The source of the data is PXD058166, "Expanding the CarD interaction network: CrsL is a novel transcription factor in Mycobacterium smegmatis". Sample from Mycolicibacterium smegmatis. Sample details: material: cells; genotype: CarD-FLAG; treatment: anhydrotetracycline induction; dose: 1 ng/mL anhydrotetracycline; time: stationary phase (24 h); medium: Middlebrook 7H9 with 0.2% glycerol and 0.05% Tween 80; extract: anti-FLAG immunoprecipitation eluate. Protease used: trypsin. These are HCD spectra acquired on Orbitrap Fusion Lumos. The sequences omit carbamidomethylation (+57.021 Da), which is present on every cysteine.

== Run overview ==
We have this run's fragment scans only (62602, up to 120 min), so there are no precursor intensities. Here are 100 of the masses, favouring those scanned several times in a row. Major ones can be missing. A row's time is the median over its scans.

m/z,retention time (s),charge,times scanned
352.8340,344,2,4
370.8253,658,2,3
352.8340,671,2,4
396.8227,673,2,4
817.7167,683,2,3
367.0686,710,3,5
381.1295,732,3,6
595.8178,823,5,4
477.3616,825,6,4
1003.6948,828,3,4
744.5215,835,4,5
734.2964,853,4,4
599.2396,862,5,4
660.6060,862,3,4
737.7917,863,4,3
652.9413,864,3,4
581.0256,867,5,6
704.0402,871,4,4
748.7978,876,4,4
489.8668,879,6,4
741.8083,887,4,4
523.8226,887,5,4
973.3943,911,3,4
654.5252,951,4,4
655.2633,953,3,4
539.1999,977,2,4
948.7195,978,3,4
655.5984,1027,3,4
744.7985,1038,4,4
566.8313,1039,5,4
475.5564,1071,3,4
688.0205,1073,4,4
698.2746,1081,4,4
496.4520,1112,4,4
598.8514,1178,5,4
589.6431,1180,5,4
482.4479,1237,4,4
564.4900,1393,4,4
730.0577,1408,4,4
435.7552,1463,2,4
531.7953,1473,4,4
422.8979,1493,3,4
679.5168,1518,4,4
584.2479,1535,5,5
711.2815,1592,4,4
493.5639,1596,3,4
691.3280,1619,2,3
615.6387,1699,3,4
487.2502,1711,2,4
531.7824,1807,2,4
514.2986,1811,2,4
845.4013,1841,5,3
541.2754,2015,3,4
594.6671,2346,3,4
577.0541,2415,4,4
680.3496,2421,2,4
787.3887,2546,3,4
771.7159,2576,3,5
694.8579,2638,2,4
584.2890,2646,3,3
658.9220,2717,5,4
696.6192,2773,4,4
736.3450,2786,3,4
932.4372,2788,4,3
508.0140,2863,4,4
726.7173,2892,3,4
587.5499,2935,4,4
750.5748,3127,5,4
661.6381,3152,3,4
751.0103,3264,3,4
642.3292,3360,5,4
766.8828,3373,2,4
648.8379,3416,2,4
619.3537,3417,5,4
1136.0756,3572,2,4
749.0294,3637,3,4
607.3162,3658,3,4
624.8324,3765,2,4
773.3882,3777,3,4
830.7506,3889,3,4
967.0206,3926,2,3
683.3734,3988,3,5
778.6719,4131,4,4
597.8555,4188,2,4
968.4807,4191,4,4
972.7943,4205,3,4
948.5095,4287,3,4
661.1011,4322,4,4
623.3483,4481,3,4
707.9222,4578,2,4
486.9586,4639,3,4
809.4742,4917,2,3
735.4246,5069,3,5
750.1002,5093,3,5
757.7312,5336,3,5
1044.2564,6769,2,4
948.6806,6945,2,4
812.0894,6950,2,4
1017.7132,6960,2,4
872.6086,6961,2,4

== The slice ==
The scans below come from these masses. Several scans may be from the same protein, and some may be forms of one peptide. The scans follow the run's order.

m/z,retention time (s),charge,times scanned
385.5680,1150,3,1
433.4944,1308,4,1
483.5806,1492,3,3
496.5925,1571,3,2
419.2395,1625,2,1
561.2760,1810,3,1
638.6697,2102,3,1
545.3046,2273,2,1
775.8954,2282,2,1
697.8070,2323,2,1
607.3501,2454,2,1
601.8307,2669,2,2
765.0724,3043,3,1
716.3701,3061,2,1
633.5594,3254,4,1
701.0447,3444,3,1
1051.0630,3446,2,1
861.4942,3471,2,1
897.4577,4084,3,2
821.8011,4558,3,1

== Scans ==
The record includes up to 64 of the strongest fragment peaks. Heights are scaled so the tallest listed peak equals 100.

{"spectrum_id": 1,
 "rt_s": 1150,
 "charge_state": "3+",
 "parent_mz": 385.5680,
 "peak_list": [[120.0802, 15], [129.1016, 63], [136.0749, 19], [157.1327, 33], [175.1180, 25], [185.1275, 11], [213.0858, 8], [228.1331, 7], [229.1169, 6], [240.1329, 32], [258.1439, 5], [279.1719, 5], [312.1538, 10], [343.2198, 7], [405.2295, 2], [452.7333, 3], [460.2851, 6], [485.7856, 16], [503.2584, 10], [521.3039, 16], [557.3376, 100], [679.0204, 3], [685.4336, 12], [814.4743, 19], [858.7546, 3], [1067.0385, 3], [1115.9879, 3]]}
Sequence: LAGVEKPTALR
Estimated confidence: 0.99
Lower-ranked matches: none
Peaks accounted for: 175.1180 (y1), 460.2851 (y4), 557.3376 (y5), 279.1719 (y5++), 685.4336 (y6), 343.2198 (y6++), 814.4743 (y7), 485.7856 (y9++), 521.3039 (y10++), 185.1275 (b2), 157.1327 (a2), 228.1331 (internal-AGV), 229.1169 (internal-VE), 240.1329 (internal-EK-H2O), 258.1439 (internal-EK)

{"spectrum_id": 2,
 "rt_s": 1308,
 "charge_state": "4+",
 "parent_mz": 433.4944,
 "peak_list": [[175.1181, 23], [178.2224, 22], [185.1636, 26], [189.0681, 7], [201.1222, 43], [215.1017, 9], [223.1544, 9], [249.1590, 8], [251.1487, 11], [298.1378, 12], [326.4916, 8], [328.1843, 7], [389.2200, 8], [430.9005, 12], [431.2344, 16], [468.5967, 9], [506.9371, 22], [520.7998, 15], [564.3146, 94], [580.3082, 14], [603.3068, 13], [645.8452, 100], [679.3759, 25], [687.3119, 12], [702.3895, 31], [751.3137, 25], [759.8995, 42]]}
Sequence: LVDLYSKRPQVQER
Estimated confidence: 0.90
Lower-ranked matches: none
Peaks accounted for: 175.1181 (y1), 520.7998 (y8++), 564.3146 (y9++), 645.8452 (y10++), 430.9005 (y10+++), 702.3895 (y11++), 468.5967 (y11+++), 759.8995 (y12++), 506.9371 (y12+++), 328.1843 (b3), 185.1636 (a2), 215.1017 (internal-VD), 431.2344 (y10+++ isotope)

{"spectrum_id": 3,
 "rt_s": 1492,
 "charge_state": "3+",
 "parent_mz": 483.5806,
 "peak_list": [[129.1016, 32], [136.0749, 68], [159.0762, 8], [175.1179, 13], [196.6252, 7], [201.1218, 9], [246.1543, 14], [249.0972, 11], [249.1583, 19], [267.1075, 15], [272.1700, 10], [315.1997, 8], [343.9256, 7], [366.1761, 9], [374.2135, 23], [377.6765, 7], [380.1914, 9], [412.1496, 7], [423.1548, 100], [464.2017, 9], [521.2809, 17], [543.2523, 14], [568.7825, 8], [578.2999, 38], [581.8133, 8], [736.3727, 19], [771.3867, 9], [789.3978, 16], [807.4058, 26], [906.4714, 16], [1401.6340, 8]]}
Sequence: YLEHVAGTGFQAR
Estimated confidence: 0.99
Lower-ranked matches: none
Peaks accounted for: 175.1179 (y1), 246.1543 (y2), 374.2135 (y3), 521.2809 (y4), 578.2999 (y5), 736.3727 (y7), 807.4058 (y8), 906.4714 (y9), 543.2523 (b4), 789.3978 (y8-H2O), 249.1583 (a2), 159.0762 (internal-GT), 249.0972 (internal-EH-H2O), 267.1075 (internal-EH), 366.1761 (internal-EHV), 380.1914 (internal-LEH), 136.0749 (imm. Y)

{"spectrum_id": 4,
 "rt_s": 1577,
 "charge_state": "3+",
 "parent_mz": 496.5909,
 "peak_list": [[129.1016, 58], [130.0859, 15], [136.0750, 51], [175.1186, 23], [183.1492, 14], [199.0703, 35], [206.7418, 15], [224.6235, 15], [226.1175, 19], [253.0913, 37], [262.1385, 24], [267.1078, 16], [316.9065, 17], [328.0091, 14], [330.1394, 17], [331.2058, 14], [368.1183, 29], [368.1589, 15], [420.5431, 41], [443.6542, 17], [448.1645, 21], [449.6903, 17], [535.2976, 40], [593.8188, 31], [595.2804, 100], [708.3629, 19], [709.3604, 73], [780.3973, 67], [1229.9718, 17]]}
Sequence: HTEQVIASSGFGVR
Estimated confidence: 0.98
Lower-ranked matches: none
Peaks accounted for: 175.1186 (y1), 331.2058 (y3), 535.2976 (y5), 709.3604 (y7), 780.3973 (y8), 368.1589 (b3), 595.2804 (b5), 708.3629 (b6)

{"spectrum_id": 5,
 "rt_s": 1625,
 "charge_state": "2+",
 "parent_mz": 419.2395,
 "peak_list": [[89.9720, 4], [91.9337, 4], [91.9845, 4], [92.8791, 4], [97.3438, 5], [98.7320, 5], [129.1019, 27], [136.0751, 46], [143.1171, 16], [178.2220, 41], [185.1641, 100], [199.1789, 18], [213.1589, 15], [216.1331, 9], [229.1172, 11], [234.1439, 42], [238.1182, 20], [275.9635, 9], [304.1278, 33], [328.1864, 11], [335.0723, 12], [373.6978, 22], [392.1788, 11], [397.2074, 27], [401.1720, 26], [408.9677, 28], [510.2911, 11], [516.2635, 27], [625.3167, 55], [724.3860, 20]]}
Sequence: LVDLYSK
Estimated confidence: 0.99
Lower-ranked matches: none
Peaks accounted for: 234.1439 (y2), 397.2074 (y3), 510.2911 (y4), 625.3167 (y5), 724.3860 (y6), 213.1589 (b2), 328.1864 (b3), 129.1019 (y1-H2O), 216.1331 (y2-H2O), 185.1641 (a2), 229.1172 (internal-DL), 392.1788 (internal-DLY), 136.0751 (imm. Y)

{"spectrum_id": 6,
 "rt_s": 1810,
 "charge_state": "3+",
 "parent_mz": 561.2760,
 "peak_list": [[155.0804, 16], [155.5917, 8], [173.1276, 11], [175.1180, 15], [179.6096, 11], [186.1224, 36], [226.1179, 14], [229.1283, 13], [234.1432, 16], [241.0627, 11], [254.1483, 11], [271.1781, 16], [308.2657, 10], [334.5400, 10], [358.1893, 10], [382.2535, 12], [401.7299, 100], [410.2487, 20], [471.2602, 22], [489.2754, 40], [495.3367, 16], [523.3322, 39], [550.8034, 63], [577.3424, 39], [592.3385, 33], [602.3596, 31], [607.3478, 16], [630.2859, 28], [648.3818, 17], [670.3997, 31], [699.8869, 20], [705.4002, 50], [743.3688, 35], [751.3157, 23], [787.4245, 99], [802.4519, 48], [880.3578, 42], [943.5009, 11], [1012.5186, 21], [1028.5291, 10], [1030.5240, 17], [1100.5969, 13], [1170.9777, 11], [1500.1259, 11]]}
Sequence: EMHAGPAGEPGAGVFVR
Estimated confidence: 0.90
Lower-ranked matches: none
Peaks accounted for: 175.1180 (y1), 577.3424 (y5), 648.3818 (y6), 705.4002 (y7), 802.4519 (y8), 401.7299 (y8++), 751.3157 (b8), 880.3578 (b9), 226.1179 (internal-AGP)
Likely also present: VYTHEIPGGQLSNLR [z=3] - 489.2754 (y4), 602.3596 (y5), 630.2859 (b5), 743.3688 (b6)

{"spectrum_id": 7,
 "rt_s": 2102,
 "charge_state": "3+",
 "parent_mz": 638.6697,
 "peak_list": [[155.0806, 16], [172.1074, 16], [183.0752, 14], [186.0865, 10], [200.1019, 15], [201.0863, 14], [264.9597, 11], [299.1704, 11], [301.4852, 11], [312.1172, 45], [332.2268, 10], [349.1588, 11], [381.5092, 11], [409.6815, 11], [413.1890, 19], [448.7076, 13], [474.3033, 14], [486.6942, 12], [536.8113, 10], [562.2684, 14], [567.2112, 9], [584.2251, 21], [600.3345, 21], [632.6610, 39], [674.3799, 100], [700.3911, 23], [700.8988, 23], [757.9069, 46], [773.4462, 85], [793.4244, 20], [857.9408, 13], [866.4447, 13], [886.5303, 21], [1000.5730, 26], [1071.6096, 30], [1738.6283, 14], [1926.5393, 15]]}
Sequence: QAEADSLQANLVAEAAGKK
Estimated confidence: 0.99
Lower-ranked matches: none
Peaks accounted for: 332.2268 (y3), 474.3033 (y5), 674.3799 (y7), 773.4462 (y8), 886.5303 (y9), 1000.5730 (y10), 1071.6096 (y11), 600.3345 (y12++), 700.3911 (y14++), 757.9069 (y15++), 793.4244 (y16++), 857.9408 (y17++), 200.1019 (b2), 183.0752 (b2-NH3), 312.1172 (b3-NH3), 584.2251 (b6-H2O), 172.1074 (a2), 632.6610 (parent-H2O+++), 186.0865 (internal-AN), 201.0863 (internal-AE), 299.1704 (internal-ANL), 700.8988 (y14++ isotope)

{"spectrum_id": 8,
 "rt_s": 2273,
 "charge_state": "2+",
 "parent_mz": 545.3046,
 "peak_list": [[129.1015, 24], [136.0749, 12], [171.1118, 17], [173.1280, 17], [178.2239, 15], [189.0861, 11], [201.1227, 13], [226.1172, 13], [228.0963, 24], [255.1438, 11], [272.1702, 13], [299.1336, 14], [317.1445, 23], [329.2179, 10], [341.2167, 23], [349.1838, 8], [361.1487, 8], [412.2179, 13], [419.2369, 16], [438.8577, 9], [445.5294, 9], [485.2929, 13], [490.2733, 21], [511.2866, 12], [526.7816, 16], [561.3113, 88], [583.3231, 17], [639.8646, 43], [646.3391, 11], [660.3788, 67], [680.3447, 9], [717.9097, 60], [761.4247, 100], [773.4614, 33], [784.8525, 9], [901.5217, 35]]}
Sequence: STGALVAAFPR
Estimated confidence: 0.99
Lower-ranked matches: none
Peaks accounted for: 272.1702 (y2), 419.2369 (y3), 490.2733 (y4), 561.3113 (y5), 660.3788 (y6), 773.4614 (y7), 901.5217 (y9), 189.0861 (b2), 317.1445 (b4), 255.1438 (y2-NH3), 228.0963 (b3-H2O), 299.1336 (b4-H2O), 412.2179 (b5-H2O), 511.2866 (b6-H2O), 171.1118 (internal-VA), 341.2167 (internal-GALV)

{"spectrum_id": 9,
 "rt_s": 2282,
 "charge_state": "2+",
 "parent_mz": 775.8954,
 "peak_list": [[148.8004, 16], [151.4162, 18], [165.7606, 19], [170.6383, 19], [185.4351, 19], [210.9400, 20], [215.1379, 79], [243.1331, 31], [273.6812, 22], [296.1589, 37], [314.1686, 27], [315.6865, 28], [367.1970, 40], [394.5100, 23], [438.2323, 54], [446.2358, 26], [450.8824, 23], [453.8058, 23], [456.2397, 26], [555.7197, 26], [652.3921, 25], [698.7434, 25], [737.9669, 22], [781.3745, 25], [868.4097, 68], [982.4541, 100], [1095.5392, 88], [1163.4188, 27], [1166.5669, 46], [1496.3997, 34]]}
Sequence: EIAAALNSYTAEAAR
Estimated confidence: 0.99
Lower-ranked matches: none
Peaks accounted for: 446.2358 (y4), 781.3745 (y7), 868.4097 (y8), 982.4541 (y9), 1095.5392 (y10), 1166.5669 (y11), 243.1331 (b2), 314.1686 (b3), 456.2397 (b5), 296.1589 (b3-H2O), 367.1970 (b4-H2O), 438.2323 (b5-H2O), 215.1379 (a2)

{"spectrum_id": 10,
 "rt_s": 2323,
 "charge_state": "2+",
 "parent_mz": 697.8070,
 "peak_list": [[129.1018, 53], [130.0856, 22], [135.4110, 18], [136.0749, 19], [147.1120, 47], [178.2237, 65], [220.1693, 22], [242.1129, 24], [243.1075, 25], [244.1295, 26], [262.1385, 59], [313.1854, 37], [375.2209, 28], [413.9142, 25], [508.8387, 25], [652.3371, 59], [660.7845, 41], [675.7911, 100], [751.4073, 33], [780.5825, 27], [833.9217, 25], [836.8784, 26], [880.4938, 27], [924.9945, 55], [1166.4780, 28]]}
Sequence: none found

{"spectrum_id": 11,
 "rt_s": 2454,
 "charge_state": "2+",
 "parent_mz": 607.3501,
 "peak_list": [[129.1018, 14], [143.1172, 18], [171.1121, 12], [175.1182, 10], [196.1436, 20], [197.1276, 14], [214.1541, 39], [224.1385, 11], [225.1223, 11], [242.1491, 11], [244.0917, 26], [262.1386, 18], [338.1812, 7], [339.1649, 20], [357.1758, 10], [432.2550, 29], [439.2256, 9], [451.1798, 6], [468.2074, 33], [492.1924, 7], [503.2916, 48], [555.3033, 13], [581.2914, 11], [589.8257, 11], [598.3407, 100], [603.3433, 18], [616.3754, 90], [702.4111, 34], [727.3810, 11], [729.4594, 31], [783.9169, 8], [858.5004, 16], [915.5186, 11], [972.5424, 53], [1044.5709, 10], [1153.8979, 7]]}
Sequence: QINEILAGSLR
Estimated confidence: 0.99
Lower-ranked matches: none
Peaks accounted for: 175.1182 (y1), 432.2550 (y4), 503.2916 (y5), 616.3754 (y6), 729.4594 (y7), 858.5004 (y8), 972.5424 (y9), 242.1491 (b2), 224.1385 (b2-H2O), 225.1223 (b2-NH3), 338.1812 (b3-H2O), 339.1649 (b3-NH3), 468.2074 (b4-NH3), 581.2914 (b5-NH3), 214.1541 (a2), 598.3407 (parent-H2O++), 244.0917 (internal-NE), 357.1758 (internal-INE)

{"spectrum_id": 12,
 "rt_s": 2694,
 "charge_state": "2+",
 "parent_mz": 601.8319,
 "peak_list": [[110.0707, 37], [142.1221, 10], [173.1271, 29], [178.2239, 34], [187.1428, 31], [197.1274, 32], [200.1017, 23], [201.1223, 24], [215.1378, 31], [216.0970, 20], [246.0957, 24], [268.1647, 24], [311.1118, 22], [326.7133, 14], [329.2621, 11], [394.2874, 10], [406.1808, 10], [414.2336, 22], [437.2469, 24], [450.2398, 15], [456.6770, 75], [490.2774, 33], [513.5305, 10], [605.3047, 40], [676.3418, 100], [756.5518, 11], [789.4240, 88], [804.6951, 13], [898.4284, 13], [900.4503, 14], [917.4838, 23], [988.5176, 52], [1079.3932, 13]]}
Sequence: LTAQIADALMR
Estimated confidence: 0.99
Lower-ranked matches: none
Peaks accounted for: 490.2774 (y4), 605.3047 (y5), 676.3418 (y6), 789.4240 (y7), 917.4838 (y8), 988.5176 (y9), 215.1378 (b2), 414.2336 (b4), 900.4503 (y8-NH3), 450.2398 (y8-H2O++), 197.1274 (b2-H2O), 268.1647 (b3-H2O), 187.1428 (a2), 200.1017 (internal-AQ)

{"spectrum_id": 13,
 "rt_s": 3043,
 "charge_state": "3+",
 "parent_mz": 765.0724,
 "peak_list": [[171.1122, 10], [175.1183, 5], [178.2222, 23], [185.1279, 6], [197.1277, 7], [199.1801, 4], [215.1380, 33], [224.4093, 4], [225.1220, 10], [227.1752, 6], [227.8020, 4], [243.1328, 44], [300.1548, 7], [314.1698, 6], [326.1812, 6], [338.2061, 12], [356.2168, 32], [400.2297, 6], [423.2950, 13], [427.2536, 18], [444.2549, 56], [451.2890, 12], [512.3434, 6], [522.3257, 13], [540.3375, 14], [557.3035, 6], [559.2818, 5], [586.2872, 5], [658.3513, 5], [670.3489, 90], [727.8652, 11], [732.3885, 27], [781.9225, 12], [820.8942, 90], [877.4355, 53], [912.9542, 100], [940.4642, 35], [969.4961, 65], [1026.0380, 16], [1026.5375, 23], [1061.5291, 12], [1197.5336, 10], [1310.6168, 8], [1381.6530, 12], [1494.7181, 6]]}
Sequence: ELLIAIGEDPEREGLVDTPAR
Estimated confidence: 0.99
Lower-ranked matches: none
Peaks accounted for: 175.1183 (y1), 444.2549 (y4), 559.2818 (y5), 658.3513 (y6), 557.3035 (y10++), 670.3489 (y12++), 727.8652 (y13++), 820.8942 (y15++), 877.4355 (y16++), 912.9542 (y17++), 969.4961 (y18++), 1026.0380 (y19++), 243.1328 (b2), 356.2168 (b3), 540.3375 (b5), 326.1812 (y3-NH3), 940.4642 (y9-NH3), 225.1220 (b2-H2O), 338.2061 (b3-H2O), 451.2890 (b4-H2O), 522.3257 (b5-H2O), 215.1380 (a2), 512.3434 (a5), 171.1122 (internal-IG), 185.1279 (internal-IA), 199.1801 (internal-LL-CO), 227.1752 (internal-LL), 300.1548 (internal-IGE), 1026.5375 (y19++ isotope)

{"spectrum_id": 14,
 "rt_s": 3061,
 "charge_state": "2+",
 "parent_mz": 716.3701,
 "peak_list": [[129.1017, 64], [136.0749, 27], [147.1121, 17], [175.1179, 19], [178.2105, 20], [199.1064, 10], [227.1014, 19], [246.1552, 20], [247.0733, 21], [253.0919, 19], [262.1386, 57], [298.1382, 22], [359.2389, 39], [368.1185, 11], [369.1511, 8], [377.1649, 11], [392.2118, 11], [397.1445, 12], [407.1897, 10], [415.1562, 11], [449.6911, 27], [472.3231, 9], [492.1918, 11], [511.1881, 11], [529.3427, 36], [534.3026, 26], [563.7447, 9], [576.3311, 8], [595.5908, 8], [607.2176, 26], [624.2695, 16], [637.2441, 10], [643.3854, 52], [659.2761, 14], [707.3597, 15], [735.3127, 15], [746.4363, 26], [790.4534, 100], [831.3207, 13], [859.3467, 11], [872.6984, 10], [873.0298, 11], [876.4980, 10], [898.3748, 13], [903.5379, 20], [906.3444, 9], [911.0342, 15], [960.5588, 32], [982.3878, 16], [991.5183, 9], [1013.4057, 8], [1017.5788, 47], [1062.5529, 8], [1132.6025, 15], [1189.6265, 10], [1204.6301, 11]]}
Sequence: GAGGGDGGLFNGILAR
Estimated confidence: 0.99
Lower-ranked matches: none
Peaks accounted for: 175.1179 (y1), 246.1552 (y2), 359.2389 (y3), 472.3231 (y4), 529.3427 (y5), 643.3854 (y6), 790.4534 (y7), 903.5379 (y8), 960.5588 (y9), 1017.5788 (y10), 1132.6025 (y11), 1189.6265 (y12), 415.1562 (b6), 397.1445 (b6-H2O), 511.1881 (b8-H2O), 624.2695 (b9-H2O), 707.3597 (parent-H2O++)

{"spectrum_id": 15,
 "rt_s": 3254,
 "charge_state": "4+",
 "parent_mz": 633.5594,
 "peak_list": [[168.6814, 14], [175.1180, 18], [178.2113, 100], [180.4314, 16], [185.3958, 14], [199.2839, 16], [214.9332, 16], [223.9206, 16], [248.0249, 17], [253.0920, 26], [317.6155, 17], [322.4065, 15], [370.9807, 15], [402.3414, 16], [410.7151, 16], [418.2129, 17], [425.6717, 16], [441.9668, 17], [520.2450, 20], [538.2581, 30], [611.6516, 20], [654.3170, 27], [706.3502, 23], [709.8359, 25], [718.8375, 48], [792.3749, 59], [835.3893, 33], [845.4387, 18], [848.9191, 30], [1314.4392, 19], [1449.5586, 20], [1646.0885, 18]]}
Sequence: DHIATPAELFENATDYVPTDRR
Estimated confidence: 0.90
Lower-ranked matches: none
Peaks accounted for: 175.1180 (y1), 654.3170 (y11++), 718.8375 (y12++), 792.3749 (y13++), 848.9191 (y14++), 253.0920 (b2), 538.2581 (b5), 706.3502 (b7), 835.3893 (b8), 709.8359 (y12-H2O++), 520.2450 (b5-H2O)

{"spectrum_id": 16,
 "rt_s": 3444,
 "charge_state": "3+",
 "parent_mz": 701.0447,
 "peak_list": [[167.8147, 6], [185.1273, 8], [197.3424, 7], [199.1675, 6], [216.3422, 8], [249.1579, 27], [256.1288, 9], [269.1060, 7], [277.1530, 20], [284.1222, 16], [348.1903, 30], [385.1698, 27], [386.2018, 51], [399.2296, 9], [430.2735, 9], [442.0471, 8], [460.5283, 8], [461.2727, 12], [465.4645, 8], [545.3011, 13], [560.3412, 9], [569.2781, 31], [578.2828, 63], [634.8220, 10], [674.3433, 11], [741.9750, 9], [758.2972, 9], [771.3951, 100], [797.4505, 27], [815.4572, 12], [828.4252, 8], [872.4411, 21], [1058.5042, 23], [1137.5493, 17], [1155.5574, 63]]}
Sequence: YLALVATTLPGETPEDIAAR
Estimated confidence: 0.99
Lower-ranked matches: none
Peaks accounted for: 430.2735 (y4), 545.3011 (y5), 674.3433 (y6), 771.3951 (y7), 386.2018 (y7++), 872.4411 (y8), 1058.5042 (y10), 1155.5574 (y11), 578.2828 (y11++), 634.8220 (y12++), 277.1530 (b2), 348.1903 (b3), 461.2727 (b4), 560.3412 (b5), 1137.5493 (y11-H2O), 569.2781 (y11-H2O++), 815.4572 (b8-H2O), 249.1579 (a2), 185.1273 (internal-LA), 284.1222 (internal-PGE), 385.1698 (internal-PGET)

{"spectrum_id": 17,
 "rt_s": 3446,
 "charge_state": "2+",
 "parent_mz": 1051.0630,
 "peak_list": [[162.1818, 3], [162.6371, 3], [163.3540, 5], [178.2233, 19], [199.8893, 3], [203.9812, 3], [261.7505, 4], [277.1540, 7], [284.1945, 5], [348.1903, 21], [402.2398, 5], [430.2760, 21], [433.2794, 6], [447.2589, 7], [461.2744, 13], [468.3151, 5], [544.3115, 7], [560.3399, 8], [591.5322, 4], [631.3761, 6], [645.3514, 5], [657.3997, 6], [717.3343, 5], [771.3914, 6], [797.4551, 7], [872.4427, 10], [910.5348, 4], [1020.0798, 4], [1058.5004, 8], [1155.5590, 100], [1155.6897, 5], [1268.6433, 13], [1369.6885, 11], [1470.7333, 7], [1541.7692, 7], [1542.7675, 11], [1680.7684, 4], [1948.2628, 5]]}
The same neutral mass as scan 16, in a different charge state and at about the same time. Recurring here: that scan's b3, b4, b5, y4, y7, y8, y10 and y11.
Sequence: YLALVATTLPGETPEDIAAR
Estimated confidence: 0.99
Lower-ranked matches: none
Peaks accounted for: 430.2760 (y4), 771.3914 (y7), 872.4427 (y8), 1058.5004 (y10), 1155.5590 (y11), 1268.6433 (y12), 1369.6885 (y13), 1470.7333 (y14), 1541.7692 (y15), 277.1540 (b2), 348.1903 (b3), 461.2744 (b4), 560.3399 (b5), 631.3761 (b6), 433.2794 (a4), 284.1945 (internal-ALV), 1542.7675 (y15 isotope)

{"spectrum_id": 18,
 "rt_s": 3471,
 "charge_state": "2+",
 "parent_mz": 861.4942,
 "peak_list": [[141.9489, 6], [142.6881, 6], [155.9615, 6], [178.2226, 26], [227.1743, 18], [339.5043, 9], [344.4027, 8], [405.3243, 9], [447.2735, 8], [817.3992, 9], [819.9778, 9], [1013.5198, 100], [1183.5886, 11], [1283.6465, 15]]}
Sequence: LLLVNGVPVVADDELR
Estimated confidence: 0.90
Lower-ranked matches: none
Peaks accounted for: 817.3992 (y7), 1013.5198 (y9), 1283.6465 (y12), 227.1743 (b2)

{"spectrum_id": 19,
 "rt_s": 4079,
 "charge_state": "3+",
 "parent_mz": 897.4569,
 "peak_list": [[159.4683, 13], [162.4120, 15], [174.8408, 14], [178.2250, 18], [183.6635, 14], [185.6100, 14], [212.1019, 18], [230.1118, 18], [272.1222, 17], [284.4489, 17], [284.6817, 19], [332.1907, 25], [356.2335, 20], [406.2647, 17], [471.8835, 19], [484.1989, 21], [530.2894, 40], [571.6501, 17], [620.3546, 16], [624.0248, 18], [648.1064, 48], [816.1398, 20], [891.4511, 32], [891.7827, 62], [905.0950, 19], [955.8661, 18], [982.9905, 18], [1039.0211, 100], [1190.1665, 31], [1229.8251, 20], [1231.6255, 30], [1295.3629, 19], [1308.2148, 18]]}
Sequence: QTVDGLPLFSAFWDRNAEIPTAGGK
Estimated confidence: 0.60
Lower-ranked matches: other (0.40)
Peaks accounted for: 332.1907 (y4), 530.2894 (y6), 1039.0211 (y19++), 230.1118 (b2), 212.1019 (b2-H2O), 484.1989 (b5-NH3), 891.4511 (parent-H2O+++), 891.7827 (parent-NH3+++), 272.1222 (internal-VDG)

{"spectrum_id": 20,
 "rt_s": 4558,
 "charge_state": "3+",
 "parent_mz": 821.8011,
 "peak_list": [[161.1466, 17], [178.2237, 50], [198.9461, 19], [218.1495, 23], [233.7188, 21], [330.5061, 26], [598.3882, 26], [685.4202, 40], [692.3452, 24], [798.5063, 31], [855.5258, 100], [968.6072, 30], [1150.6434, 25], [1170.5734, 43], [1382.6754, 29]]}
Sequence: LSIIGGAGDAQDAVGGLLGISPLAVAK
Estimated confidence: 0.90
Lower-ranked matches: none
Peaks accounted for: 218.1495 (y2), 598.3882 (y6), 685.4202 (y7), 798.5063 (y8), 855.5258 (y9), 968.6072 (y10), 1382.6754 (b16)

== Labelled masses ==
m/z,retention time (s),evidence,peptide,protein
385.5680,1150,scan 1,LAGVEKPTALR,Glycosyl hydrolase family protein 76 (A0QQF8)
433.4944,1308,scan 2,LVDLYSKRPQVQER,folE
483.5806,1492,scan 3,YLEHVAGTGFQAR,Methyltransferase type 11 (I7GDM7)
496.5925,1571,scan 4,HTEQVIASSGFGVR,Methyltransferase type 11 (I7GDM7)
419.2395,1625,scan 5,LVDLYSK,folE
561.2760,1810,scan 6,EMHAGPAGEPGAGVFVR,Putative methyltransferase (A4ZHU1)
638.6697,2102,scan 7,QAEADSLQANLVAEAAGKK,"Spfh domain/band 7 family protein, putative (A0QSL1)"
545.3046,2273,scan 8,STGALVAAFPR,Putative methyltransferase (A4ZHU1)
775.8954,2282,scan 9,EIAAALNSYTAEAAR,"Spfh domain/band 7 family protein, putative (A0QSL1)"
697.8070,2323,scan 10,unlabelled,-
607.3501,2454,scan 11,QINEILAGSLR,"Spfh domain/band 7 family protein, putative (A0QSL1)"
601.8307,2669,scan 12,LTAQIADALMR,folE
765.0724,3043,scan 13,ELLIAIGEDPEREGLVDTPAR,folE
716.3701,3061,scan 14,GAGGGDGGLFNGILAR,Glycosyl hydrolase family protein 76 (A0QQF8)
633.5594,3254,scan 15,DHIATPAELFENATDYVPTDRR,cstA
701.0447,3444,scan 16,YLALVATTLPGETPEDIAAR,Glycosyl hydrolase family protein 76 (A0QQF8)
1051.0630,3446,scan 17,YLALVATTLPGETPEDIAAR,Glycosyl hydrolase family protein 76 (A0QQF8)
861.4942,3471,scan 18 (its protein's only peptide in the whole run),LLLVNGVPVVADDELR,Hydroxydechloroatrazine ethylaminohydrolase (A0QRZ9) (rests on one peptide)
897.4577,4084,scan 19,QTVDGLPLFSAFWDRNAEIPTAGGK (uncertain),"Glycosyl hydrolase family protein 76 (A0QQF8), if the peptide is right"
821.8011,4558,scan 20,LSIIGGAGDAQDAVGGLLGISPLAVAK,"Spfh domain/band 7 family protein, putative (A0QSL1)"

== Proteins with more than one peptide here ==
- Scans 1, 14, 16 and 17: 3 peptides of Glycosyl hydrolase family protein 76 (MSMEG_0740, A0QQF8). These scans cover residues 113-123 and 251-286 of its 393 residues. Scan 19 may belong here too.
- Scans 2, 5, 12 and 13: 4 peptides of GTP cyclohydrolase 1 (folE, I7FU46). These scans cover residues 28-48 and 123-147 of its 203 residues.
- Scans 3 and 4: 2 peptides of Methyltransferase type 11 (MSMEI_5042, I7GDM7). These scans cover residues 144-156 and 178-191 of its 218 residues.
- Scans 6 and 8: 2 peptides of Putative methyltransferase (A4ZHU1). These scans cover residues 92-108 and 214-224 of its 254 residues.
- Scans 7, 9, 11 and 20: 4 peptides of Spfh domain/band 7 family protein, putative (MSMEG_1517, A0QSL1). These scans cover residues 123-133, 363-381, 411-425 and 453-479 of its 526 residues.